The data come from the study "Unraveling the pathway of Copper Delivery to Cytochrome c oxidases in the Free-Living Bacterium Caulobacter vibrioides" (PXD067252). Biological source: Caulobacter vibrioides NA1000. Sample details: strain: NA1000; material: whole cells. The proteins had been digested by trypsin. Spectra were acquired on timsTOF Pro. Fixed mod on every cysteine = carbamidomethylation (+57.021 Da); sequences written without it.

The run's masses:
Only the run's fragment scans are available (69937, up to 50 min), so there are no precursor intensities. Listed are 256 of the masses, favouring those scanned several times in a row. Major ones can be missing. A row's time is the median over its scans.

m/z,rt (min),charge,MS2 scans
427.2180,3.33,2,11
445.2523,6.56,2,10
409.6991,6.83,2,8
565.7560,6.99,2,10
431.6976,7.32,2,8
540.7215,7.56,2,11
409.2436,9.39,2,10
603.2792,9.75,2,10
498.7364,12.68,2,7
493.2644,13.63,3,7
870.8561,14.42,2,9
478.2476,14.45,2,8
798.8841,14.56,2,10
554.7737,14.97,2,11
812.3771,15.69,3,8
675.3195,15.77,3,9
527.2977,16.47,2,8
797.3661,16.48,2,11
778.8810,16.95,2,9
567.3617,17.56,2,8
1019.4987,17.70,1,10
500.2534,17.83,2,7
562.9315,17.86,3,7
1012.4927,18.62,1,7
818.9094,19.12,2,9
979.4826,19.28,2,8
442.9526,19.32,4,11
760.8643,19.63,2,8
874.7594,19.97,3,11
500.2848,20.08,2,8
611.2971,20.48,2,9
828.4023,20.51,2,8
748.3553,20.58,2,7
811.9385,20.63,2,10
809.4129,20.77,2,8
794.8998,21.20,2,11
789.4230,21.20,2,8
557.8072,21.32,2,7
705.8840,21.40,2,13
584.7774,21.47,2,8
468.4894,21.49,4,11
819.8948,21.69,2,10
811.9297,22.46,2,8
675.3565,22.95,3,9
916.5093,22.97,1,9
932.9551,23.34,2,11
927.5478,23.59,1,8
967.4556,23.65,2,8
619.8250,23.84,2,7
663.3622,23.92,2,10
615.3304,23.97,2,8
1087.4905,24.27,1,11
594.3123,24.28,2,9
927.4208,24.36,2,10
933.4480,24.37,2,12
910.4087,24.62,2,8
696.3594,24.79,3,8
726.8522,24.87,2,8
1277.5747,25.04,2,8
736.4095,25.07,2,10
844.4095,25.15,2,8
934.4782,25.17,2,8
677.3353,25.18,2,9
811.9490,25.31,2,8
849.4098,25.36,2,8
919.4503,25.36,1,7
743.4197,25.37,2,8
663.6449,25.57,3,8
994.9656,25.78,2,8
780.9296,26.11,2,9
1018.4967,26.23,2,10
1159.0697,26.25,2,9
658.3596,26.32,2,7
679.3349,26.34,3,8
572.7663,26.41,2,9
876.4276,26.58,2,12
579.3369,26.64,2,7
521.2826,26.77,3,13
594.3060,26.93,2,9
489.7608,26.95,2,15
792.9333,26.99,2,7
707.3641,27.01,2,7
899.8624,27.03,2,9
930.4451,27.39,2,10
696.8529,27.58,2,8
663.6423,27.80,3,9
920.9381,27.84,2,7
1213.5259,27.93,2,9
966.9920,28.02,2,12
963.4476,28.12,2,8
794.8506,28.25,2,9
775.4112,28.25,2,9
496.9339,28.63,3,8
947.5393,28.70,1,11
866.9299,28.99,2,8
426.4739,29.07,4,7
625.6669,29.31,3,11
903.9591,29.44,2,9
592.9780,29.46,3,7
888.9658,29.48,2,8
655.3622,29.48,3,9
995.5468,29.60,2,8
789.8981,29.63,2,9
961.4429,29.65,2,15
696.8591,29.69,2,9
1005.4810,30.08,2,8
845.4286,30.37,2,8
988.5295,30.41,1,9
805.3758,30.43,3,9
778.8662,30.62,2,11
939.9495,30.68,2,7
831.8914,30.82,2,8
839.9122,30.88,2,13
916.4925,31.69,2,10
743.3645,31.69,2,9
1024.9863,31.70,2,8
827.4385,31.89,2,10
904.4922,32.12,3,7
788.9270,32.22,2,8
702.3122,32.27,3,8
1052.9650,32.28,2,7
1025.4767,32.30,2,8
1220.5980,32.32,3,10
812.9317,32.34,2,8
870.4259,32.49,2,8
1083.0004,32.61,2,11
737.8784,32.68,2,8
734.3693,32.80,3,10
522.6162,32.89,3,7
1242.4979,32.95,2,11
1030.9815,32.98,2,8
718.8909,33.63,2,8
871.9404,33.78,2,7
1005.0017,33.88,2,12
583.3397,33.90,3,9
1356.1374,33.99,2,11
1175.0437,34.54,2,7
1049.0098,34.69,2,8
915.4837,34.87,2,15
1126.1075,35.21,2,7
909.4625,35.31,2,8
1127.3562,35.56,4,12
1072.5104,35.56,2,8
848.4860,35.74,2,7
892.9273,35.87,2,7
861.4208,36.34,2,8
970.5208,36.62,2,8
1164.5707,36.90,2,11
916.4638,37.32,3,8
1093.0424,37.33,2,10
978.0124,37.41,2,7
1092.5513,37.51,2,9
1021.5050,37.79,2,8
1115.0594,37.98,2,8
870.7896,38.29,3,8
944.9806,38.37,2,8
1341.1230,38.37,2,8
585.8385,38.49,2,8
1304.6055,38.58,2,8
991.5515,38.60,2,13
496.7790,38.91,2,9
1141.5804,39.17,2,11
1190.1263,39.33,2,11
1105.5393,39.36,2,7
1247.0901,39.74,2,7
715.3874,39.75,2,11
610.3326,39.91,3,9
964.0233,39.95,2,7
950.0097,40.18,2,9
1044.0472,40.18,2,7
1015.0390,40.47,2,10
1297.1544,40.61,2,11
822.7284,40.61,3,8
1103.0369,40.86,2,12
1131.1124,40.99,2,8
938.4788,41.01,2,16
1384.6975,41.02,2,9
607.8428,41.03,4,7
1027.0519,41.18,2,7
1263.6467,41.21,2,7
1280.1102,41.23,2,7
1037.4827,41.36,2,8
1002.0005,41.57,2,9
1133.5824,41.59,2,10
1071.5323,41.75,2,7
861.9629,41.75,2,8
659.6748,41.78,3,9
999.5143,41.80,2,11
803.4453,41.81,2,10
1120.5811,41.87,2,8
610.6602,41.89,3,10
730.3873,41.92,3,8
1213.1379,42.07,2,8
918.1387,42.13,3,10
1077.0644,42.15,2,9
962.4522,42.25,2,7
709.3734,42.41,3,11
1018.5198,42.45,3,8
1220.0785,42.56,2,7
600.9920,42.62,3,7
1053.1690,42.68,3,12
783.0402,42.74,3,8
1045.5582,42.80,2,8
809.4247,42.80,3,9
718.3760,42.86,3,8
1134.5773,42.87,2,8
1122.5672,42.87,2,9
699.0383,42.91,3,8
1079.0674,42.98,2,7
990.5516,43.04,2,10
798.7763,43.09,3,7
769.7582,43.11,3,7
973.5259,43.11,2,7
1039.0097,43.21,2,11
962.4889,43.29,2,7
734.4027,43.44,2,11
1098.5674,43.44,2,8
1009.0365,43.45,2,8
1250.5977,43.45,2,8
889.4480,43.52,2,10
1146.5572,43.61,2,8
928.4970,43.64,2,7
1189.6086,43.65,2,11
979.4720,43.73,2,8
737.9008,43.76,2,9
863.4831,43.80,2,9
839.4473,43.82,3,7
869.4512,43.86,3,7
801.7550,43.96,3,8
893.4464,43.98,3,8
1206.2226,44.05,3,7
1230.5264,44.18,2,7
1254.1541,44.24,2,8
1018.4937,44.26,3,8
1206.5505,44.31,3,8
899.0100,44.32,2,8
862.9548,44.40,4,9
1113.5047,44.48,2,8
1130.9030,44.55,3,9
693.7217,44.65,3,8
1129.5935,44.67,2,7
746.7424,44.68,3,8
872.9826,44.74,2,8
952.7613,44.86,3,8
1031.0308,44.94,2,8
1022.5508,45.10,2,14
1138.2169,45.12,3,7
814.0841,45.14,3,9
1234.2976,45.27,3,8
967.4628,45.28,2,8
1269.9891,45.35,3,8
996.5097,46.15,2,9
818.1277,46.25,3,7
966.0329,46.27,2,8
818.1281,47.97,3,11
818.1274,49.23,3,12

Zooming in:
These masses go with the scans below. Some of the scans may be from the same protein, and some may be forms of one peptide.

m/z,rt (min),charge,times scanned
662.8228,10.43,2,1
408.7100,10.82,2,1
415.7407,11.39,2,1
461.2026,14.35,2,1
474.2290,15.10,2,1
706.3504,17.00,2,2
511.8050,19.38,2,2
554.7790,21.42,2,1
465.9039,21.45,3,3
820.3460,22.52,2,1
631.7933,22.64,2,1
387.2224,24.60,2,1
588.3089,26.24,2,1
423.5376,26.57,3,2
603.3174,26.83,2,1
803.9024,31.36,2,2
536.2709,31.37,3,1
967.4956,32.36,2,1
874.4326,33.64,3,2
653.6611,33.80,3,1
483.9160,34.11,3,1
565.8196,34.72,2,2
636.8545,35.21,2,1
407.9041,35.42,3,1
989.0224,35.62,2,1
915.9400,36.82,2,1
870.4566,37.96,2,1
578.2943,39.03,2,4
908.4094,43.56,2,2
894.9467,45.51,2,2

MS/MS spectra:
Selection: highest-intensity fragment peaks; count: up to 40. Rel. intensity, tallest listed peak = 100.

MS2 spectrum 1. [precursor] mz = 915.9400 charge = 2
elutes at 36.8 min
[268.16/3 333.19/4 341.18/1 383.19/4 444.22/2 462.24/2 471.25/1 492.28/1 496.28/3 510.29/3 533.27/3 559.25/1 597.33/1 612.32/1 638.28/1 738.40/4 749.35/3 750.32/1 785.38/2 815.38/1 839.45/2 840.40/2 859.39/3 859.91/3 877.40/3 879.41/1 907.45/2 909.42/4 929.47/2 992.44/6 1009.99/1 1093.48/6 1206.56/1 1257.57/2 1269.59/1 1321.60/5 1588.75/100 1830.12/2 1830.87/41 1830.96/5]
Peak identities: 333.19 y2 | 383.19 int(PGID) | 444.22 y3-18 | 462.24 y3 | 492.28 b5-18 | 496.28 int(PGIDI) | 510.29 b5 | 533.27 y4 | 597.33 int(PGIDIT) | 738.40 b7 | 749.35 y6 | 839.45 b8 | 859.39 y15^2 | 877.40 y7 | 992.44 y8 | 1093.48 y9 | 1206.56 y10 | 1321.60 y11 | 1588.75 y14 | 1830.87 p
Best candidate: IEPGIDITDQSEAEWK
Reliability: 0.99
Source protein: Carboxymethylenebutenolidase (CCNA_03874, A0A0H3CEA0)

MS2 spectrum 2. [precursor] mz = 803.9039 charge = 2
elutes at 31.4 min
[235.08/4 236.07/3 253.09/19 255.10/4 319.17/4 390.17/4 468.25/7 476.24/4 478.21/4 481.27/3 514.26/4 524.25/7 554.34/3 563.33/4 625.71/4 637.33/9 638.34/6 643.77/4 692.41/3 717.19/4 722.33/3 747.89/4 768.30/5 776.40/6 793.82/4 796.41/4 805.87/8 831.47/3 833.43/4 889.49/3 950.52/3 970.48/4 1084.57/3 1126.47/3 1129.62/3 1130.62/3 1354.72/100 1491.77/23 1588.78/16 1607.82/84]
Peak identities: 235.08 b2-18 | 253.09 b2 | 468.25 int(PQIE) | 478.21 b4 | 524.25 y4 | 637.33 y5 | 833.43 b7 | 970.48 b8 | 1129.62 y9 | 1130.62 y9 M+1 | 1354.72 y11 | 1491.77 y12
Best candidate: DHPQIEIHIYEGR
Reliability: 0.99
Source protein: Carboxymethylenebutenolidase (CCNA_03874, A0A0H3CEA0)

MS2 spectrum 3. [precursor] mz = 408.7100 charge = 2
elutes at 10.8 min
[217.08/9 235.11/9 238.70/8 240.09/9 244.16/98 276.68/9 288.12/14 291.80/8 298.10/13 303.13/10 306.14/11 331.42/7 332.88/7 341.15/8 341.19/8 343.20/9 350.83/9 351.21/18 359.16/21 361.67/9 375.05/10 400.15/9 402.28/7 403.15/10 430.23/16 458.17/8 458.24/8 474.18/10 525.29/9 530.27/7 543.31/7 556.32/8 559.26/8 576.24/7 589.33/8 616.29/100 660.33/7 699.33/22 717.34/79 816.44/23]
Peak identities: 244.16 y2 | 288.12 int(TGE) | 430.23 y4 | 559.26 y5 | 616.29 y6 | 699.33 y7-18 | 717.34 y7
Best candidate: VTGEADPK
Reliability: 0.99
Source protein: NADH-quinone oxidoreductase subunit F (nuoF, A0A0H3C9B9)

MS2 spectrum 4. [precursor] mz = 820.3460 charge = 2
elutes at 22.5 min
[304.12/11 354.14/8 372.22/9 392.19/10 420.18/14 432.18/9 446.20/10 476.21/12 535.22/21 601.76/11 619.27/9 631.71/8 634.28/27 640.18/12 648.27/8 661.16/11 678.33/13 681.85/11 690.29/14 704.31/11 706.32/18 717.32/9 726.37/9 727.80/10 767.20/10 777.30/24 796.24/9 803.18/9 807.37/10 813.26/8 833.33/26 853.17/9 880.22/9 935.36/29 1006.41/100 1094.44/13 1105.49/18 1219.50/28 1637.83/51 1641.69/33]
Peak identities: 476.21 y4 | 535.22 b6 | 601.76 y12-18^2 | 634.28 b7 | 727.80 y14^2 | 777.30 y7 | 935.36 y9 | 1006.41 y10 | 1105.49 y11
Best candidate: GGAAYDVATGN(+0.98)DADADR
Reliability: 0.80
Source protein: Phosphoglucomutase (CCNA_00083, A0A0H3C2P3), if the peptide is right

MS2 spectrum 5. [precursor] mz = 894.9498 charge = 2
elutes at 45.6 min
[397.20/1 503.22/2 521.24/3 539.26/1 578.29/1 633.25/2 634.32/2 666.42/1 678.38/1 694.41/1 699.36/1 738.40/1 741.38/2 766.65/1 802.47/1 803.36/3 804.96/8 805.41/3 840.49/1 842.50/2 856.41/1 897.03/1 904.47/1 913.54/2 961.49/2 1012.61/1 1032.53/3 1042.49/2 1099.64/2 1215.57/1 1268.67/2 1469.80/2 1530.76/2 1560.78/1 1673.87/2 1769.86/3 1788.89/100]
Peak identities: 503.22 y4-18 | 521.24 y4 | 578.29 b10^2 | 634.32 y5 | 699.36 b12^2 | 741.38 b7 | 856.41 b8 | 1042.49 b9 | 1268.67 b11 | 1560.78 y13 | 1673.87 y14 | 1788.89 p
Best candidate: DILDAGRDWIIENMK
Reliability: 0.90
Source protein: NADH-quinone oxidoreductase subunit F (nuoF, A0A0H3C9B9)

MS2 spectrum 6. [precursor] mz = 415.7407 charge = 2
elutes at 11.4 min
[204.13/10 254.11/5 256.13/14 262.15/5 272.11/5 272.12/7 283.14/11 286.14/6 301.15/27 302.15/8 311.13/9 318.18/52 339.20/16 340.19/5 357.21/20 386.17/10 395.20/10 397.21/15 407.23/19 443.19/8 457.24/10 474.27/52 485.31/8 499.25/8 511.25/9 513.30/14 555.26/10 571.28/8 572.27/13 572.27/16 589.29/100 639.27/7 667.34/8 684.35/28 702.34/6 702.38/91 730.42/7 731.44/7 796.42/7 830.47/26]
Peak identities: 204.13 y2 | 272.12 int(DGV) | 286.14 y6-18^2 | 301.15 y3-17 | 318.18 y3 | 339.20 b3-18 | 340.19 b3-17 | 357.21 b3 | 386.17 int(DGVN) | 397.21 b4-17 | 407.23 p-17^2 | 457.24 y5-17 | 474.27 y5 | 485.31 a5 | 513.30 b5 | 571.28 y6-18 | 572.27 y6-17 | 589.29 y6 | 667.34 b7-17 | 684.35 b7 | 702.38 y7 | 830.47 p
Best candidate: KLDGVNGK
Reliability: 0.99
Source protein: Carboxymethylenebutenolidase (CCNA_03874, A0A0H3CEA0)

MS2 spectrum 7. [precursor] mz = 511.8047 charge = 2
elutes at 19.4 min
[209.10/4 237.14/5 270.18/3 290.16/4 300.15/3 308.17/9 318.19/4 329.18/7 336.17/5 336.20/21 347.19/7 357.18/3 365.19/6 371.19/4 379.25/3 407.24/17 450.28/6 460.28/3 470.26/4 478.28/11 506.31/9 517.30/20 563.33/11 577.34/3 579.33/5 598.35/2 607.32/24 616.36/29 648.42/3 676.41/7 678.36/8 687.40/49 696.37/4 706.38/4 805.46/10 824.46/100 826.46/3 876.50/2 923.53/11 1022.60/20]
Peak identities: 209.10 int(HA) | 237.14 int(VH) | 270.18 int(VGI) | 308.17 int(VHA) | 318.19 b3-18 | 329.18 y3-18 | 336.20 b3 | 347.19 y3 | 365.19 int(HAVG) | 371.19 int(GIEA) | 379.25 a4 | 407.24 b4 | 460.28 y4 | 506.31 b5 | 517.30 y5 | 563.33 b6 | 598.35 y6-18 | 616.36 y6 | 648.42 a7 | 676.41 b7 | 687.40 y7 | 805.46 b8 | 824.46 y8 | 876.50 b9 | 923.53 y9 | 1022.60 p
Best candidate: VVHAVGIEAK
Reliability: 0.99
Source protein: Cell shape-determining protein MreB (mreB, A0A0H3C7V4)

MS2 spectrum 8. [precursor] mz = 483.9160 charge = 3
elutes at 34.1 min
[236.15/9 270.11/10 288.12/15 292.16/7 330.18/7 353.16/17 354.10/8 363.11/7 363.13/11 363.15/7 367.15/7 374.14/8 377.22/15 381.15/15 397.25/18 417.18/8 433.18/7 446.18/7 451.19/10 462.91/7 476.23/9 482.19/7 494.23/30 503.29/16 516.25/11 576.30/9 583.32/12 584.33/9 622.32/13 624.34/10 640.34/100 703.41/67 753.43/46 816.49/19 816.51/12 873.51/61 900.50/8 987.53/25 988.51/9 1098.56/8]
Peak identities: 270.11 int(AES-18) | 288.12 int(AES) | 292.16 y5^2 | 377.22 y7^2 | 381.15 int(GADH) | 397.25 y3 | 583.32 y5 | 622.32 y6-18 | 640.34 y6 | 753.43 y7 | 900.50 y8 | 987.53 y9 | 1098.56 y10-18
Best candidate: VYAESFLGADHLK
Reliability: 0.99
Source protein: Phosphoglucomutase (CCNA_00083, A0A0H3C2P3)

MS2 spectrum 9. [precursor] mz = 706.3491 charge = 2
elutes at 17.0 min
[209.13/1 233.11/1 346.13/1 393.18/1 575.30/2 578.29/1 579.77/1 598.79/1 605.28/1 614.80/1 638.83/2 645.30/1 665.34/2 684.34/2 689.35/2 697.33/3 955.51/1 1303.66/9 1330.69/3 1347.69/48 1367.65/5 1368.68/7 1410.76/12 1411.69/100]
Peak identities: 393.18 b4 | 575.30 y4 | 598.79 y10-17^2 | 697.33 p-18^2 | 955.51 y8-64 | 1411.69 p
Best candidate: TPGHMEAIRPM(+15.99)R
Reliability: 0.35
Close rivals: TPGHM(+15.99)EAIRPMR (confidence 0.25)
Source protein: Cell shape-determining protein MreB (mreB, A0A0H3C7V4), if the peptide is right

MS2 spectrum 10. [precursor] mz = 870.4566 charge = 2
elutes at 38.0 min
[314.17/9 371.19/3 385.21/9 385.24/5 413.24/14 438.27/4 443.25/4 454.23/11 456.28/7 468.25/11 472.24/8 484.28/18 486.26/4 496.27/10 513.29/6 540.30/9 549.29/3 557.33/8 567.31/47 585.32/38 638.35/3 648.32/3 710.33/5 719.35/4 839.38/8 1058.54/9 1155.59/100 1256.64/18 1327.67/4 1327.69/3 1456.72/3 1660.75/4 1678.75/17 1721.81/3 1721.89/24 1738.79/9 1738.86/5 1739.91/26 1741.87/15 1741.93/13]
Peak identities: 385.21 int(ALEA) | 385.24 a4 | 413.24 b4 | 456.28 a5 | 472.24 y9-18^2 | 484.28 b5 | 557.33 a6 | 567.31 b6-18 | 585.32 b6 | 648.32 y6 | 719.35 y7 | 1058.54 y10 | 1155.59 y11 | 1256.64 y12 | 1327.67 y13 | 1456.72 y14 | 1739.91 p
Best candidate: VALEATPPELASDIADK
Reliability: 0.90
Source protein: Cell shape-determining protein MreB (mreB, A0A0H3C7V4)

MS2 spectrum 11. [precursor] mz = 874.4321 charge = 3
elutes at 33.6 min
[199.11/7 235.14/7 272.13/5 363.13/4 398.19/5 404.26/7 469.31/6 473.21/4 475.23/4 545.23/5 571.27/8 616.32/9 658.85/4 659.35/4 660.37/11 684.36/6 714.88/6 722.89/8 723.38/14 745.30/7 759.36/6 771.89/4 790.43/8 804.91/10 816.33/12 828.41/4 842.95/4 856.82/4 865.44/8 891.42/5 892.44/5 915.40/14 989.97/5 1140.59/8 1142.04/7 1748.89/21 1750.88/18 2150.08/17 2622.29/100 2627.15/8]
Peak identities: 272.13 b3 | 571.27 b6 | 658.85 b12^2 | 659.35 b12^2 M+1 | 684.36 b7 | 722.89 b14^2 | 745.30 y6 | 816.33 y7 | 891.42 y16^2 | 915.40 y8 | 2150.08 y19
Best candidate: AAEAEVLRPHLEGAYVVACDEHGK
Reliability: 0.90
Source protein: Ribosomal RNA large subunit methyltransferase H (rlmH, Q9A2X3)

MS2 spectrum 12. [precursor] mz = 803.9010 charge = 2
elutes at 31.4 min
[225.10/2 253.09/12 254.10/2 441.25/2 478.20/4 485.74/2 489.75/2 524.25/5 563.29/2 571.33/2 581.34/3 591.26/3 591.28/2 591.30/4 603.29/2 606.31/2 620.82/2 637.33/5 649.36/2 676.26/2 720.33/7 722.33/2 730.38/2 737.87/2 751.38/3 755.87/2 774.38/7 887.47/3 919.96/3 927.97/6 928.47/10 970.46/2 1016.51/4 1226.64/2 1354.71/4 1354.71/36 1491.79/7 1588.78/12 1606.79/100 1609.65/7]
Same precursor as scan 2 and at about the same time. Recurring here: scan 2's b2, b4, b8, y4, y5, y11 and y12.
Peak identities: 225.10 a2 | 253.09 b2 | 478.20 b4 | 485.74 b8^2 | 524.25 y4 | 591.30 b5 | 620.82 y10-17^2 | 637.33 y5 | 720.33 b6 | 737.87 y12-17^2 | 774.38 y6 | 887.47 y7 | 970.46 b8 | 1016.51 y8 | 1354.71 y11 | 1491.79 y12 | 1606.79 p
Best candidate: DHPQIEIHIYEGR
Reliability: 0.99
Source protein: Carboxymethylenebutenolidase (CCNA_03874, A0A0H3CEA0)

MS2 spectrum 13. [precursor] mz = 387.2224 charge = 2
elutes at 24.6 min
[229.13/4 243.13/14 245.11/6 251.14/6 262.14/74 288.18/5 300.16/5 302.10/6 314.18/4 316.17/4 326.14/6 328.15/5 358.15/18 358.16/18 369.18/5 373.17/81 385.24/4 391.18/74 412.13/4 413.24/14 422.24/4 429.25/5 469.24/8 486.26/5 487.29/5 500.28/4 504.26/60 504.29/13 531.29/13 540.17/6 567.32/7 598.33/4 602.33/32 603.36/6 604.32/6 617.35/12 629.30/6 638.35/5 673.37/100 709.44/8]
Peak identities: 243.13 int(LE) | 245.11 y2-17 | 262.14 y2 | 358.16 int(LED) | 373.17 y3-18 | 391.18 y3 | 413.24 int(GILE) | 486.26 y4-18 | 504.26 y4 | 617.35 y5
Best candidate: VGILEDK
Reliability: 0.95
Source protein: NADH-quinone oxidoreductase subunit F (nuoF, A0A0H3C9B9)

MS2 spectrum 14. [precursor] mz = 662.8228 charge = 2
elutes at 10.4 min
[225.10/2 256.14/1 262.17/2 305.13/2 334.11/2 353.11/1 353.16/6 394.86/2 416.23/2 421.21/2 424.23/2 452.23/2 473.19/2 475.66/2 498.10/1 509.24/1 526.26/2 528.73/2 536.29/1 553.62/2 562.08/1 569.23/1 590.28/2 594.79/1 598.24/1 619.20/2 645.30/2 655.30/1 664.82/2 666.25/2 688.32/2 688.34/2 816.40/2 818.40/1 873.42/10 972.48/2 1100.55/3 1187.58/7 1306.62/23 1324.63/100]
Peak identities: none made
Best candidate: none found

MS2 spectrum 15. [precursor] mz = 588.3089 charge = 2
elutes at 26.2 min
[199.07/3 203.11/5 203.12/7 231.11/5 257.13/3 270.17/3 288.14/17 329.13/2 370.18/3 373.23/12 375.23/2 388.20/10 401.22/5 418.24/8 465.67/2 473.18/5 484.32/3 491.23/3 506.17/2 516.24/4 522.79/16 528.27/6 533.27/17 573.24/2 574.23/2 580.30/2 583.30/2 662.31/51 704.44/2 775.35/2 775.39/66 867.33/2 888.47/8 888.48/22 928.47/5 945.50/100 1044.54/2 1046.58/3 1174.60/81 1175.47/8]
Peak identities: 203.12 a2 | 231.11 b2 | 288.14 b3 | 373.23 a4 | 388.20 y6^2 | 401.22 b4 | 418.24 y3 | 516.24 y4-17 | 522.79 y9^2 | 533.27 y4 | 662.31 y5 | 775.39 y6 | 888.48 y7 | 928.47 y8-17 | 945.50 y8
Best candidate: MVGILEDKDR
Reliability: 0.99
Source protein: NADH-quinone oxidoreductase subunit F (nuoF, A0A0H3C9B9)

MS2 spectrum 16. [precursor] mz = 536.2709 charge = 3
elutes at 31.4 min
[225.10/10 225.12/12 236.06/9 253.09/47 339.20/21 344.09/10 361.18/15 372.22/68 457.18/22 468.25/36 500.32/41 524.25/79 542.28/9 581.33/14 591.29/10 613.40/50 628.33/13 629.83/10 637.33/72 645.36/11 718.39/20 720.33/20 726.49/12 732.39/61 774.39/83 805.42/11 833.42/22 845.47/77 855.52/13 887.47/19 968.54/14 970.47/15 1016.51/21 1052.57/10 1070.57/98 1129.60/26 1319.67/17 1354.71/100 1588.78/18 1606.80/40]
Same neutral mass as scan 2, at another charge and at about the same time. Shared peaks include that scan's b2, b7, b8, y4, y5, y9 and y11.
Peak identities: 225.10 a2 | 253.09 b2 | 339.20 int(PQI) | 361.18 y3 | 468.25 int(PQIE) | 524.25 y4 | 542.28 b9^2 | 581.33 int(PQIEI) | 591.29 b5 | 637.33 y5 | 718.39 int(PQIEIH) | 720.33 b6 | 774.39 y6 | 805.42 a7 | 833.42 b7 | 887.47 y7 | 970.47 b8 | 1016.51 y8 | 1129.60 y9 | 1354.71 y11 | 1606.80 p
Best candidate: DHPQIEIHIYEGR
Reliability: 0.99
Source protein: Carboxymethylenebutenolidase (CCNA_03874, A0A0H3CEA0)
Probable second peptide in the scan: NILSAENLAK/2 at m/z 536.80, with 628.33 b6 | 645.36 y6 | 732.39 y7 | 845.47 y8

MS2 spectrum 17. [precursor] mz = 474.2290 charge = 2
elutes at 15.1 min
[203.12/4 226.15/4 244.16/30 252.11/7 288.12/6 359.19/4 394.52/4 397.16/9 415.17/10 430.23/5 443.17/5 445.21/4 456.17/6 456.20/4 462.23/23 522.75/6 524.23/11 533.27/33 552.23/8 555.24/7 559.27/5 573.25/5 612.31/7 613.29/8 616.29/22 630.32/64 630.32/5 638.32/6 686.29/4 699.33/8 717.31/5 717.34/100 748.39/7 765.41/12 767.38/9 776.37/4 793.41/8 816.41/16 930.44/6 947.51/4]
Against scan 3, this peptide measures about 131.04 Da heavier. Recurring here: scan 3's y2, y4, y5, y6 and y7.
Peak identities: 203.12 a2 | 226.15 y2-18 | 244.16 y2 | 288.12 int(TGE) | 359.19 y3 | 430.23 y4 | 559.27 y5 | 616.29 y6 | 686.29 b7-18 | 699.33 y7-18 | 717.34 y7 | 816.41 y8
Best candidate: MVTGEADPK
Reliability: 0.99
Source protein: NADH-quinone oxidoreductase subunit F (nuoF, A0A0H3C9B9)
Probable second peptide in the scan: KIHNYHPATGER/3 at m/z 474.91, with 462.23 y4 | 533.27 y5 | 630.32 y6 | 767.38 y7 | 793.41 b6 | 930.44 y8

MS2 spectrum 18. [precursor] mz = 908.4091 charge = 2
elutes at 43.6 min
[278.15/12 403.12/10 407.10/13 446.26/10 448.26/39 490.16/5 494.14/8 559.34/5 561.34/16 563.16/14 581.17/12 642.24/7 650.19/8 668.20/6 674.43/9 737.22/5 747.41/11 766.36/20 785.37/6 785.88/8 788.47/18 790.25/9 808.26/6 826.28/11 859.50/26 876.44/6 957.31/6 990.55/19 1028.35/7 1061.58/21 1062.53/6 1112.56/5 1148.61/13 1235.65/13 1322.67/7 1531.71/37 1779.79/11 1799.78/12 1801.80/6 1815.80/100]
Peak identities: 278.15 y2 | 407.10 b3 | 448.26 y4 | 494.14 b4 | 561.34 y5 | 563.16 b5-18 | 581.17 b5 | 650.19 b6-18 | 668.20 b6 | 674.43 y6 | 737.22 b7-18 | 785.37 y15^2 | 785.88 y15^2 M+1 | 788.47 y7 | 808.26 b8-18 | 826.28 b8 | 859.50 y8 | 957.31 b9 | 990.55 y9 | 1028.35 b10 | 1061.58 y10 | 1148.61 y11 | 1235.65 y12 | 1322.67 y13 | 1815.80 p
Best candidate: MDCSSSSAMANLIGIMK
Reliability: 0.99
Source protein: Phosphoglucomutase (CCNA_00083, A0A0H3C2P3)

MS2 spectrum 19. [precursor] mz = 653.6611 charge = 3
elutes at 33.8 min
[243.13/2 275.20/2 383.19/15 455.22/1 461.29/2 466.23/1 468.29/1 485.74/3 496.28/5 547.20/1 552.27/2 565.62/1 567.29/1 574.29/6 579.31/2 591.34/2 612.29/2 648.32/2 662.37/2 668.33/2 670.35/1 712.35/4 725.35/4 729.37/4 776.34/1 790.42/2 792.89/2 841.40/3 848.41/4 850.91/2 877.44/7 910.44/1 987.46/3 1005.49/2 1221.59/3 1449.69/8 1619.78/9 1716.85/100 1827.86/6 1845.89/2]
Compared with scan 1, this peptide measures about 128.10 Da heavier. Shifted by that mass: that scan's y2 to 461.29 (y3 here), y6 to 877.44 (y7 here), y7 to 1005.49 (y8 here), y9 to 1221.59 (y10 here), y11 to 1449.69 (y12 here).
Peak identities: 243.13 b2 | 383.19 int(PGID) | 461.29 y3 | 496.28 int(PGIDI) | 725.35 y12^2 | 790.42 y6 | 877.44 y7 | 1005.49 y8 | 1221.59 y10 | 1449.69 y12 | 1619.78 y14 | 1716.85 y15 | 1827.86 y16-18 | 1845.89 y16
Best candidate: IEPGIDITDQSEAEWKK
Reliability: 0.99
Source protein: Carboxymethylenebutenolidase (CCNA_03874, A0A0H3CEA0)

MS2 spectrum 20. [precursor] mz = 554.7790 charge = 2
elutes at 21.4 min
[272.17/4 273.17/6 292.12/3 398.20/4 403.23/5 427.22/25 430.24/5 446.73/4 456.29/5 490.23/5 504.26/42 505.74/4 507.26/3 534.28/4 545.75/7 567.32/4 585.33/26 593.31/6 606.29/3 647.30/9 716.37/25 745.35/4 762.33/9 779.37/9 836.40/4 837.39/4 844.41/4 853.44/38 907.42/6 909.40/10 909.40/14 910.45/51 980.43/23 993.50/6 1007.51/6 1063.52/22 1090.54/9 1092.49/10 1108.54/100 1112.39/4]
Peak identities: 272.17 y2 | 427.22 y7^2 | 446.73 y8-18^2 | 456.29 y4 | 504.26 y9^2 | 567.32 y5-18 | 585.33 y5 | 716.37 y6 | 836.40 y7-17 | 837.39 b8 | 853.44 y7 | 910.45 y8 | 993.50 b9 | 1007.51 y9
Best candidate: TPGHMEAIRP
Reliability: 0.99
Source protein: Cell shape-determining protein MreB (mreB, A0A0H3C7V4)

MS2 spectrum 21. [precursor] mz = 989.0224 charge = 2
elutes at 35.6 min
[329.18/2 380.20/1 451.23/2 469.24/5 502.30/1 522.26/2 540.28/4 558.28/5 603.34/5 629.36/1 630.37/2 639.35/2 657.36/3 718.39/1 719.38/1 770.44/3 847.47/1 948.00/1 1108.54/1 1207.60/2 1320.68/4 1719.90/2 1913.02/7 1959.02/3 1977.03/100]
Peak identities: 329.18 int(GLGT) | 469.24 b6-18 | 502.30 y4 | 540.28 b7-18 | 558.28 b7 | 603.34 y5 | 629.36 a8 | 639.35 b8-18 | 657.36 b8 | 770.44 b9 | 1108.54 y9 | 1207.60 y10 | 1320.68 y11 | 1719.90 y16 | 1977.03 p
Best candidate: SGLGTAAVIVM(+15.99)DKDTDLVR
Reliability: 0.90
Source protein: NADH-quinone oxidoreductase subunit F (nuoF, A0A0H3C9B9)

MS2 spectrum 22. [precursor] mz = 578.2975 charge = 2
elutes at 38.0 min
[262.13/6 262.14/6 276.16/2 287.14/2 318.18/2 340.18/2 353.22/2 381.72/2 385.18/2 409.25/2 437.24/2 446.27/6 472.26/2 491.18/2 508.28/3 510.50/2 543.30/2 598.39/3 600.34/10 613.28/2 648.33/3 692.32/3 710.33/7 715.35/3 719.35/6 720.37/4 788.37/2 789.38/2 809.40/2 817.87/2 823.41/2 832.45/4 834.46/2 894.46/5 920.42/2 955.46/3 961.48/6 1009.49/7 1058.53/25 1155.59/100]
Compared with scan 10, the neutral mass is about 584.32 Da lighter. Recurring here: that scan's y6, y7 and y10.
Peak identities: 262.14 y2 | 340.18 int(PEL) | 409.25 a4 | 437.24 b4 | 446.27 y4 | 508.28 b5 | 613.28 int(PELASD) | 648.33 y6 | 692.32 b7-18 | 710.33 b7 | 719.35 y7 | 823.41 b8 | 832.45 y8 | 894.46 b9 | 961.48 y9 | 1009.49 b10 | 1058.53 y10 | 1155.59 p
Best candidate: PPELASDIADK
Reliability: 0.99
Source protein: Cell shape-determining protein MreB (mreB, A0A0H3C7V4)

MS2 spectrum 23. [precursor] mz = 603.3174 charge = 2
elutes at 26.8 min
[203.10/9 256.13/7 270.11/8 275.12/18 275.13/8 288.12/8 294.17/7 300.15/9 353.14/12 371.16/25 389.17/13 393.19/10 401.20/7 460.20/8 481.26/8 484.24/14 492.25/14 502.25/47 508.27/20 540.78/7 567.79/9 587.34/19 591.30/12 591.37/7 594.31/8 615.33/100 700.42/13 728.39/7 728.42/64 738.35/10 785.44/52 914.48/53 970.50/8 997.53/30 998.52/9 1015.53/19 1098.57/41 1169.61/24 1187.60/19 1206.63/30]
Peak identities: 275.12 b2 | 300.15 int(IGE) | 371.16 b3-18 | 389.17 b3 | 401.20 int(IGET) | 460.20 y5-18 | 484.24 b4-18 | 502.25 b4 | 508.27 b9^2 | 587.34 a5 | 591.30 y6 | 594.31 p-18^2 | 615.33 b5 | 700.42 a6 | 728.42 b6 | 785.44 b7 | 914.48 b8 | 1015.53 b9 | 1098.57 b10-18
Best candidate: HHNLLIGETTA
Reliability: 0.99
Source protein: Cell shape-determining protein MreB (mreB, A0A0H3C7V4)

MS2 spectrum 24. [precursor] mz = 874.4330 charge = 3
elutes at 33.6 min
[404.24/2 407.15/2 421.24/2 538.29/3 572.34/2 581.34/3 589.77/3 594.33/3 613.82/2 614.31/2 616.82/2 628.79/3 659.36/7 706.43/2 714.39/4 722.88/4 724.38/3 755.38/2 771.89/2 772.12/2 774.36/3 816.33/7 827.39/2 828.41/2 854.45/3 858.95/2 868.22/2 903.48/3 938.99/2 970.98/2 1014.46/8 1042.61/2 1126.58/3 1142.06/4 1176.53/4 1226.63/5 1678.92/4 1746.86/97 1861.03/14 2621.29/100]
Peak identities: 594.33 b11^2 | 722.88 b14^2 | 774.36 y14^2 | 816.33 y7 | 903.48 b17^2 | 938.99 b18^2 | 1014.46 y9
Best candidate: AAEAEVLRPHLEGAYVVACDEHGK
Reliability: 0.90
Source protein: Ribosomal RNA large subunit methyltransferase H (rlmH, Q9A2X3)

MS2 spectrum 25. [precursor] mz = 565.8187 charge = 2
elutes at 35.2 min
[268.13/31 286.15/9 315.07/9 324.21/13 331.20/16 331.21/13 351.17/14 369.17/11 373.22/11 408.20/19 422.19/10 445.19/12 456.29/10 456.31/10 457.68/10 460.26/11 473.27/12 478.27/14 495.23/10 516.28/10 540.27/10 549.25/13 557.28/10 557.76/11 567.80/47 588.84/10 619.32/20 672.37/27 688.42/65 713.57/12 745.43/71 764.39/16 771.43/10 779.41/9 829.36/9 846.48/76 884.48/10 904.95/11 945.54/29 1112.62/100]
Peak identities: 268.13 b3-17 | 331.21 y3 | 369.17 b4-17 | 373.22 y7^2 | 473.27 y9^2 | 478.27 y4 | 540.27 b6 | 688.42 y6 | 745.43 y7 | 846.48 y8 | 945.54 y9
Best candidate: QGVTGPLFVGR
Reliability: 0.99
Source protein: Phosphoglucomutase (CCNA_00083, A0A0H3C2P3)

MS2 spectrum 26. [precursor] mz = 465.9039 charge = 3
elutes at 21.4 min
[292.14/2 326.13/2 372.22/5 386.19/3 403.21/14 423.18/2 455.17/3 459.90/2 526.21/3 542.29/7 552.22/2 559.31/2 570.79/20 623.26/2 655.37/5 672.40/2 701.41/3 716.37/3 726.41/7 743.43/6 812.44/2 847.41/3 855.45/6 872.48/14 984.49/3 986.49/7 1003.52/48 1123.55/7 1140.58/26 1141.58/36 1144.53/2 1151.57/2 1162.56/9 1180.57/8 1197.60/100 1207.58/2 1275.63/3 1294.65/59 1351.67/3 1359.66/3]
Relative to scan 20, the neutral mass is about 287.15 Da heavier. Moved by the same mass: that scan's y2 to 559.31 (y4 here), y4 to 743.43 (y6 here), y5 to 872.48 (y7 here), y6 to 1003.52 (y8 here), y7 to 1140.58 (y9 here).
Peak identities: 292.14 int(PGH) | 326.13 int(GHM) | 372.22 y6^2 | 386.19 y3-17 | 403.21 y3 | 423.18 int(PGHM) | 455.17 int(GHME) | 459.90 p-18^3 | 542.29 y4-17 | 552.22 int(PGHME) | 559.31 y4 | 570.79 y9^2 | 623.26 int(PGHMEA) | 655.37 y5-17 | 672.40 y5 | 726.41 y6-17 | 743.43 y6 | 855.45 y7-17 | 872.48 y7 | 986.49 y8-17 | 1003.52 y8 | 1123.55 y9-17 | 1140.58 y9 | 1141.58 y9 M+1 | 1180.57 y10-17 | 1197.60 y10 | 1294.65 y11
Best candidate: TPGHMEAIRPMR
Reliability: 0.99
Source protein: Cell shape-determining protein MreB (mreB, A0A0H3C7V4)

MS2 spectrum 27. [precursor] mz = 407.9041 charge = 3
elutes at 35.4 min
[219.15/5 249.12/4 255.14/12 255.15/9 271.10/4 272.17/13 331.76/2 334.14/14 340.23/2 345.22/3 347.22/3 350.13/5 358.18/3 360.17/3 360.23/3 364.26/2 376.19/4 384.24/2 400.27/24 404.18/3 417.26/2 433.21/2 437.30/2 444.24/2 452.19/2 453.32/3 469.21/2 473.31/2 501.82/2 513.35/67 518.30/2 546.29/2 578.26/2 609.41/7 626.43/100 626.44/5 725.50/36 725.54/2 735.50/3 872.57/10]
Peak identities: 255.14 y2-17 | 272.17 y2 | 334.14 int(GEF) | 350.13 b3 | 358.18 int(EFV-18) | 360.23 int(FVL) | 376.19 int(EFV) | 400.27 y3 | 433.21 int(GEFV) | 473.31 int(FVLL) | 513.35 y4 | 578.26 b5-18 | 609.41 y5-17 | 626.43 y5 | 725.50 y6 | 872.57 y7
Best candidate: YGEFVLLKPR
Reliability: 0.99
Source protein: Cytochrome c-type biogenesis protein (CCNA_02847, A0A0H3CAV2)

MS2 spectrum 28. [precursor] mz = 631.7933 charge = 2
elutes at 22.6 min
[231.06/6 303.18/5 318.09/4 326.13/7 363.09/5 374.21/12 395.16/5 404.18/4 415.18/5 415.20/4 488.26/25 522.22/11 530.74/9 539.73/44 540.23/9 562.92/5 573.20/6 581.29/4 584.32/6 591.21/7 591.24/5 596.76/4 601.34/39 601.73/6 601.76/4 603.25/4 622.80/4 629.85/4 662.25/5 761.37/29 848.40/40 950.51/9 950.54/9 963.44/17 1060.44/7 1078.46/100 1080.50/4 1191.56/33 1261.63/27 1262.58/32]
Peak identities: 303.18 y3 | 318.09 int(N(+0.98)DS) | 374.21 y4 | 415.18 b4 | 488.26 y5 | 530.74 y10-18^2 | 539.73 y10^2 | 584.32 y6-17 | 601.34 y6 | 662.25 b6 | 761.37 y7 | 848.40 y8 | 963.44 y9 | 1060.44 y10-18 | 1078.46 y10 | 1191.56 y11 | 1262.58 p
Best candidate: AIN(+0.98)DSCLNAGAR
Reliability: 0.99
Source protein: Cell shape-determining protein MreB (mreB, A0A0H3C7V4)

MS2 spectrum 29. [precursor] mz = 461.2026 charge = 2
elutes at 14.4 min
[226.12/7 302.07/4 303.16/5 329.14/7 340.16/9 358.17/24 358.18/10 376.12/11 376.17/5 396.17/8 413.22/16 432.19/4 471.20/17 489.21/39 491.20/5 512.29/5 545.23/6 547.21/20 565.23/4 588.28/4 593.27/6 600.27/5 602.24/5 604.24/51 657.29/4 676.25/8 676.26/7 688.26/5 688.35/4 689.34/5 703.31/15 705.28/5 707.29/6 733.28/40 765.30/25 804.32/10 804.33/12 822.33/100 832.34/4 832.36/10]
Peak identities: 329.14 b4 | 358.17 int(GGDK) | 432.19 int(GDKM) | 588.28 b6 | 593.27 y5 | 703.31 b7 | 765.30 y7 | 804.32 y8-18 | 822.33 y8 | 832.36 b8
Best candidate: VGGDKMDEA
Reliability: 0.99
Source protein: Cell shape-determining protein MreB (mreB, A0A0H3C7V4)

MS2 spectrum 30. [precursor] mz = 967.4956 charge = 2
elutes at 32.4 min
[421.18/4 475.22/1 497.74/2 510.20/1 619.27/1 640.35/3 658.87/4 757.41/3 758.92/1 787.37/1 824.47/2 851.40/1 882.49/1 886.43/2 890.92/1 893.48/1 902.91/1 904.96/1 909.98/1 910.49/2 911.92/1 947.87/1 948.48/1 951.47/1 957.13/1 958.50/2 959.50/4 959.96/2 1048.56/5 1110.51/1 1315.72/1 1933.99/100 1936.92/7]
Peak identities: 421.18 b4 | 619.27 b6 | 640.35 y5 | 757.41 y14^2 | 787.37 b8 | 824.47 y7 | 886.43 b9 | 909.98 y17^2 | 958.50 p-18^2 | 1048.56 y9 | 1110.51 b11 | 1315.72 y12 | 1933.99 p
Best candidate: DGFTPTPAVSHAILTHNR
Reliability: 0.90
Source protein: Phosphoglucomutase (CCNA_00083, A0A0H3C2P3)

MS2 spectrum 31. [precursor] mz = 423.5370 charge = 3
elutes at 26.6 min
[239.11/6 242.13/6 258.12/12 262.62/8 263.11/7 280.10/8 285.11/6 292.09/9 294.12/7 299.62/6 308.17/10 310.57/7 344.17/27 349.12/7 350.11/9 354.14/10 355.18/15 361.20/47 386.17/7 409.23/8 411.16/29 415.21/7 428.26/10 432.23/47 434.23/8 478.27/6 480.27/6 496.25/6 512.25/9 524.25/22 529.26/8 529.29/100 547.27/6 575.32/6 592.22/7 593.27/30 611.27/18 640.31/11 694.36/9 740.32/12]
Peak identities: 239.11 int(TH) | 258.12 int(AW) | 262.62 b5^2 | 308.17 int(HGL) | 344.17 y2-17 | 354.14 b3 | 361.20 y2 | 411.16 b4 | 415.21 y3-17 | 432.23 y3 | 496.25 a5 | 512.25 y4-17 | 524.25 b5 | 529.29 y4 | 593.27 b6-18 | 611.27 b6 | 640.31 y5-18 | 740.32 b7
Best candidate: DTHGLSEPAWR
Reliability: 0.99
Source protein: Phosphoglucomutase (CCNA_00083, A0A0H3C2P3)

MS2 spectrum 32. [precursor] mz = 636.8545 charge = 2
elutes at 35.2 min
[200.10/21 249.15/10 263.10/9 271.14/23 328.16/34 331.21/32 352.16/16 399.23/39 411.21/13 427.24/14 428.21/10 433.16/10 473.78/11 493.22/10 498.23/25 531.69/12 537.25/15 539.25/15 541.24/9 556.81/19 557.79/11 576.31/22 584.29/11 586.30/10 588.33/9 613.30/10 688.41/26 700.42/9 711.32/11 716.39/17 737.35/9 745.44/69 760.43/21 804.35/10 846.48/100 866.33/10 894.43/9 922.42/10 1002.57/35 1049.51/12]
Compared with scan 25, the neutral mass is about 142.07 Da heavier. The peaks in common include that scan's y3, y6, y7 and y8.
Peak identities: 271.14 b3 | 328.16 b4 | 331.21 y3 | 427.24 b5 | 556.81 y11-18^2 | 688.41 y6 | 745.44 y7 | 846.48 y8 | 1002.57 y10
Best candidate: AAQGVTGPLFVGR
Reliability: 0.99
Source protein: Phosphoglucomutase (CCNA_00083, A0A0H3C2P3)

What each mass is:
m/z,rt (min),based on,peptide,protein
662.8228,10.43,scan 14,unassigned,-
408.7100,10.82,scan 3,VTGEADPK,nuoF
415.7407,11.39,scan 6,KLDGVNGK,Carboxymethylenebutenolidase (A0A0H3CEA0)
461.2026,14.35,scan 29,VGGDKMDEA,mreB
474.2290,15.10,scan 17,MVTGEADPK,nuoF
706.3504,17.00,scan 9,TPGHMEAIRPM(+15.99)R (only a guess),"mreB, if the peptide is right"
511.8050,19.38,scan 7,VVHAVGIEAK,mreB
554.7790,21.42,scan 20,TPGHMEAIRP,mreB
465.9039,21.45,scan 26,TPGHMEAIRPMR,mreB
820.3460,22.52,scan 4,GGAAYDVATGN(+0.98)DADADR (uncertain),"Phosphoglucomutase (A0A0H3C2P3), if the peptide is right"
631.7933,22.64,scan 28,AIN(+0.98)DSCLNAGAR,mreB
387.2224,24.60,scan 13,VGILEDK,nuoF
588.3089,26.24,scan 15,MVGILEDKDR,nuoF
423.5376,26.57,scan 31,DTHGLSEPAWR,Phosphoglucomutase (A0A0H3C2P3)
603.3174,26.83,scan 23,HHNLLIGETTA,mreB
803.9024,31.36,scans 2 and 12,DHPQIEIHIYEGR,Carboxymethylenebutenolidase (A0A0H3CEA0)
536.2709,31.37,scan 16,DHPQIEIHIYEGR,Carboxymethylenebutenolidase (A0A0H3CEA0)
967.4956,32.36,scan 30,DGFTPTPAVSHAILTHNR,Phosphoglucomutase (A0A0H3C2P3)
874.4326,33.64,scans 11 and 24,AAEAEVLRPHLEGAYVVACDEHGK,rlmH
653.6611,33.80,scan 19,IEPGIDITDQSEAEWKK,Carboxymethylenebutenolidase (A0A0H3CEA0)
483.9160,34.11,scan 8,VYAESFLGADHLK,Phosphoglucomutase (A0A0H3C2P3)
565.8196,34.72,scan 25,QGVTGPLFVGR,Phosphoglucomutase (A0A0H3C2P3)
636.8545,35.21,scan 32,AAQGVTGPLFVGR,Phosphoglucomutase (A0A0H3C2P3)
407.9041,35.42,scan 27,YGEFVLLKPR,Cytochrome c-type biogenesis protein (A0A0H3CAV2)
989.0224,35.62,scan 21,SGLGTAAVIVM(+15.99)DKDTDLVR,nuoF
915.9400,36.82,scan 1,IEPGIDITDQSEAEWK,Carboxymethylenebutenolidase (A0A0H3CEA0)
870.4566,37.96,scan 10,VALEATPPELASDIADK,mreB
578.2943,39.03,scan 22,PPELASDIADK,mreB
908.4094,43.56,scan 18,MDCSSSSAMANLIGIMK,Phosphoglucomutase (A0A0H3C2P3)
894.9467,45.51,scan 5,DILDAGRDWIIENMK,nuoF

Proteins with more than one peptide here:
- Scans 1, 2, 6, 12, 16 and 19: 4 peptides of Carboxymethylenebutenolidase (CCNA_03874, A0A0H3CEA0). These scans cover residues 65-81, 107-114 and 186-198 of its 231 residues.
- Scans 3, 5, 13, 15, 17 and 21: 6 peptides of NADH-quinone oxidoreductase subunit F (nuoF, A0A0H3C9B9). These scans cover residues 1-10, 37-51, 317-335 and 369-377 of its 439 residues.
- Scans 7, 10, 20, 22, 23, 26, 28 and 29: 8 peptides of Cell shape-determining protein MreB (mreB, A0A0H3C7V4). These scans cover residues 49-58, 64-75, 122-133, 186-194, 202-212 and 272-288 of its 347 residues. Scan 9 may belong here too.
- Scans 8, 18, 25, 30, 31 and 32: 6 peptides of Phosphoglucomutase (CCNA_00083, A0A0H3C2P3). These scans cover residues 72-95, 114-131, 276-292 and 518-530 of its 546 residues. Scan 4 may belong here too.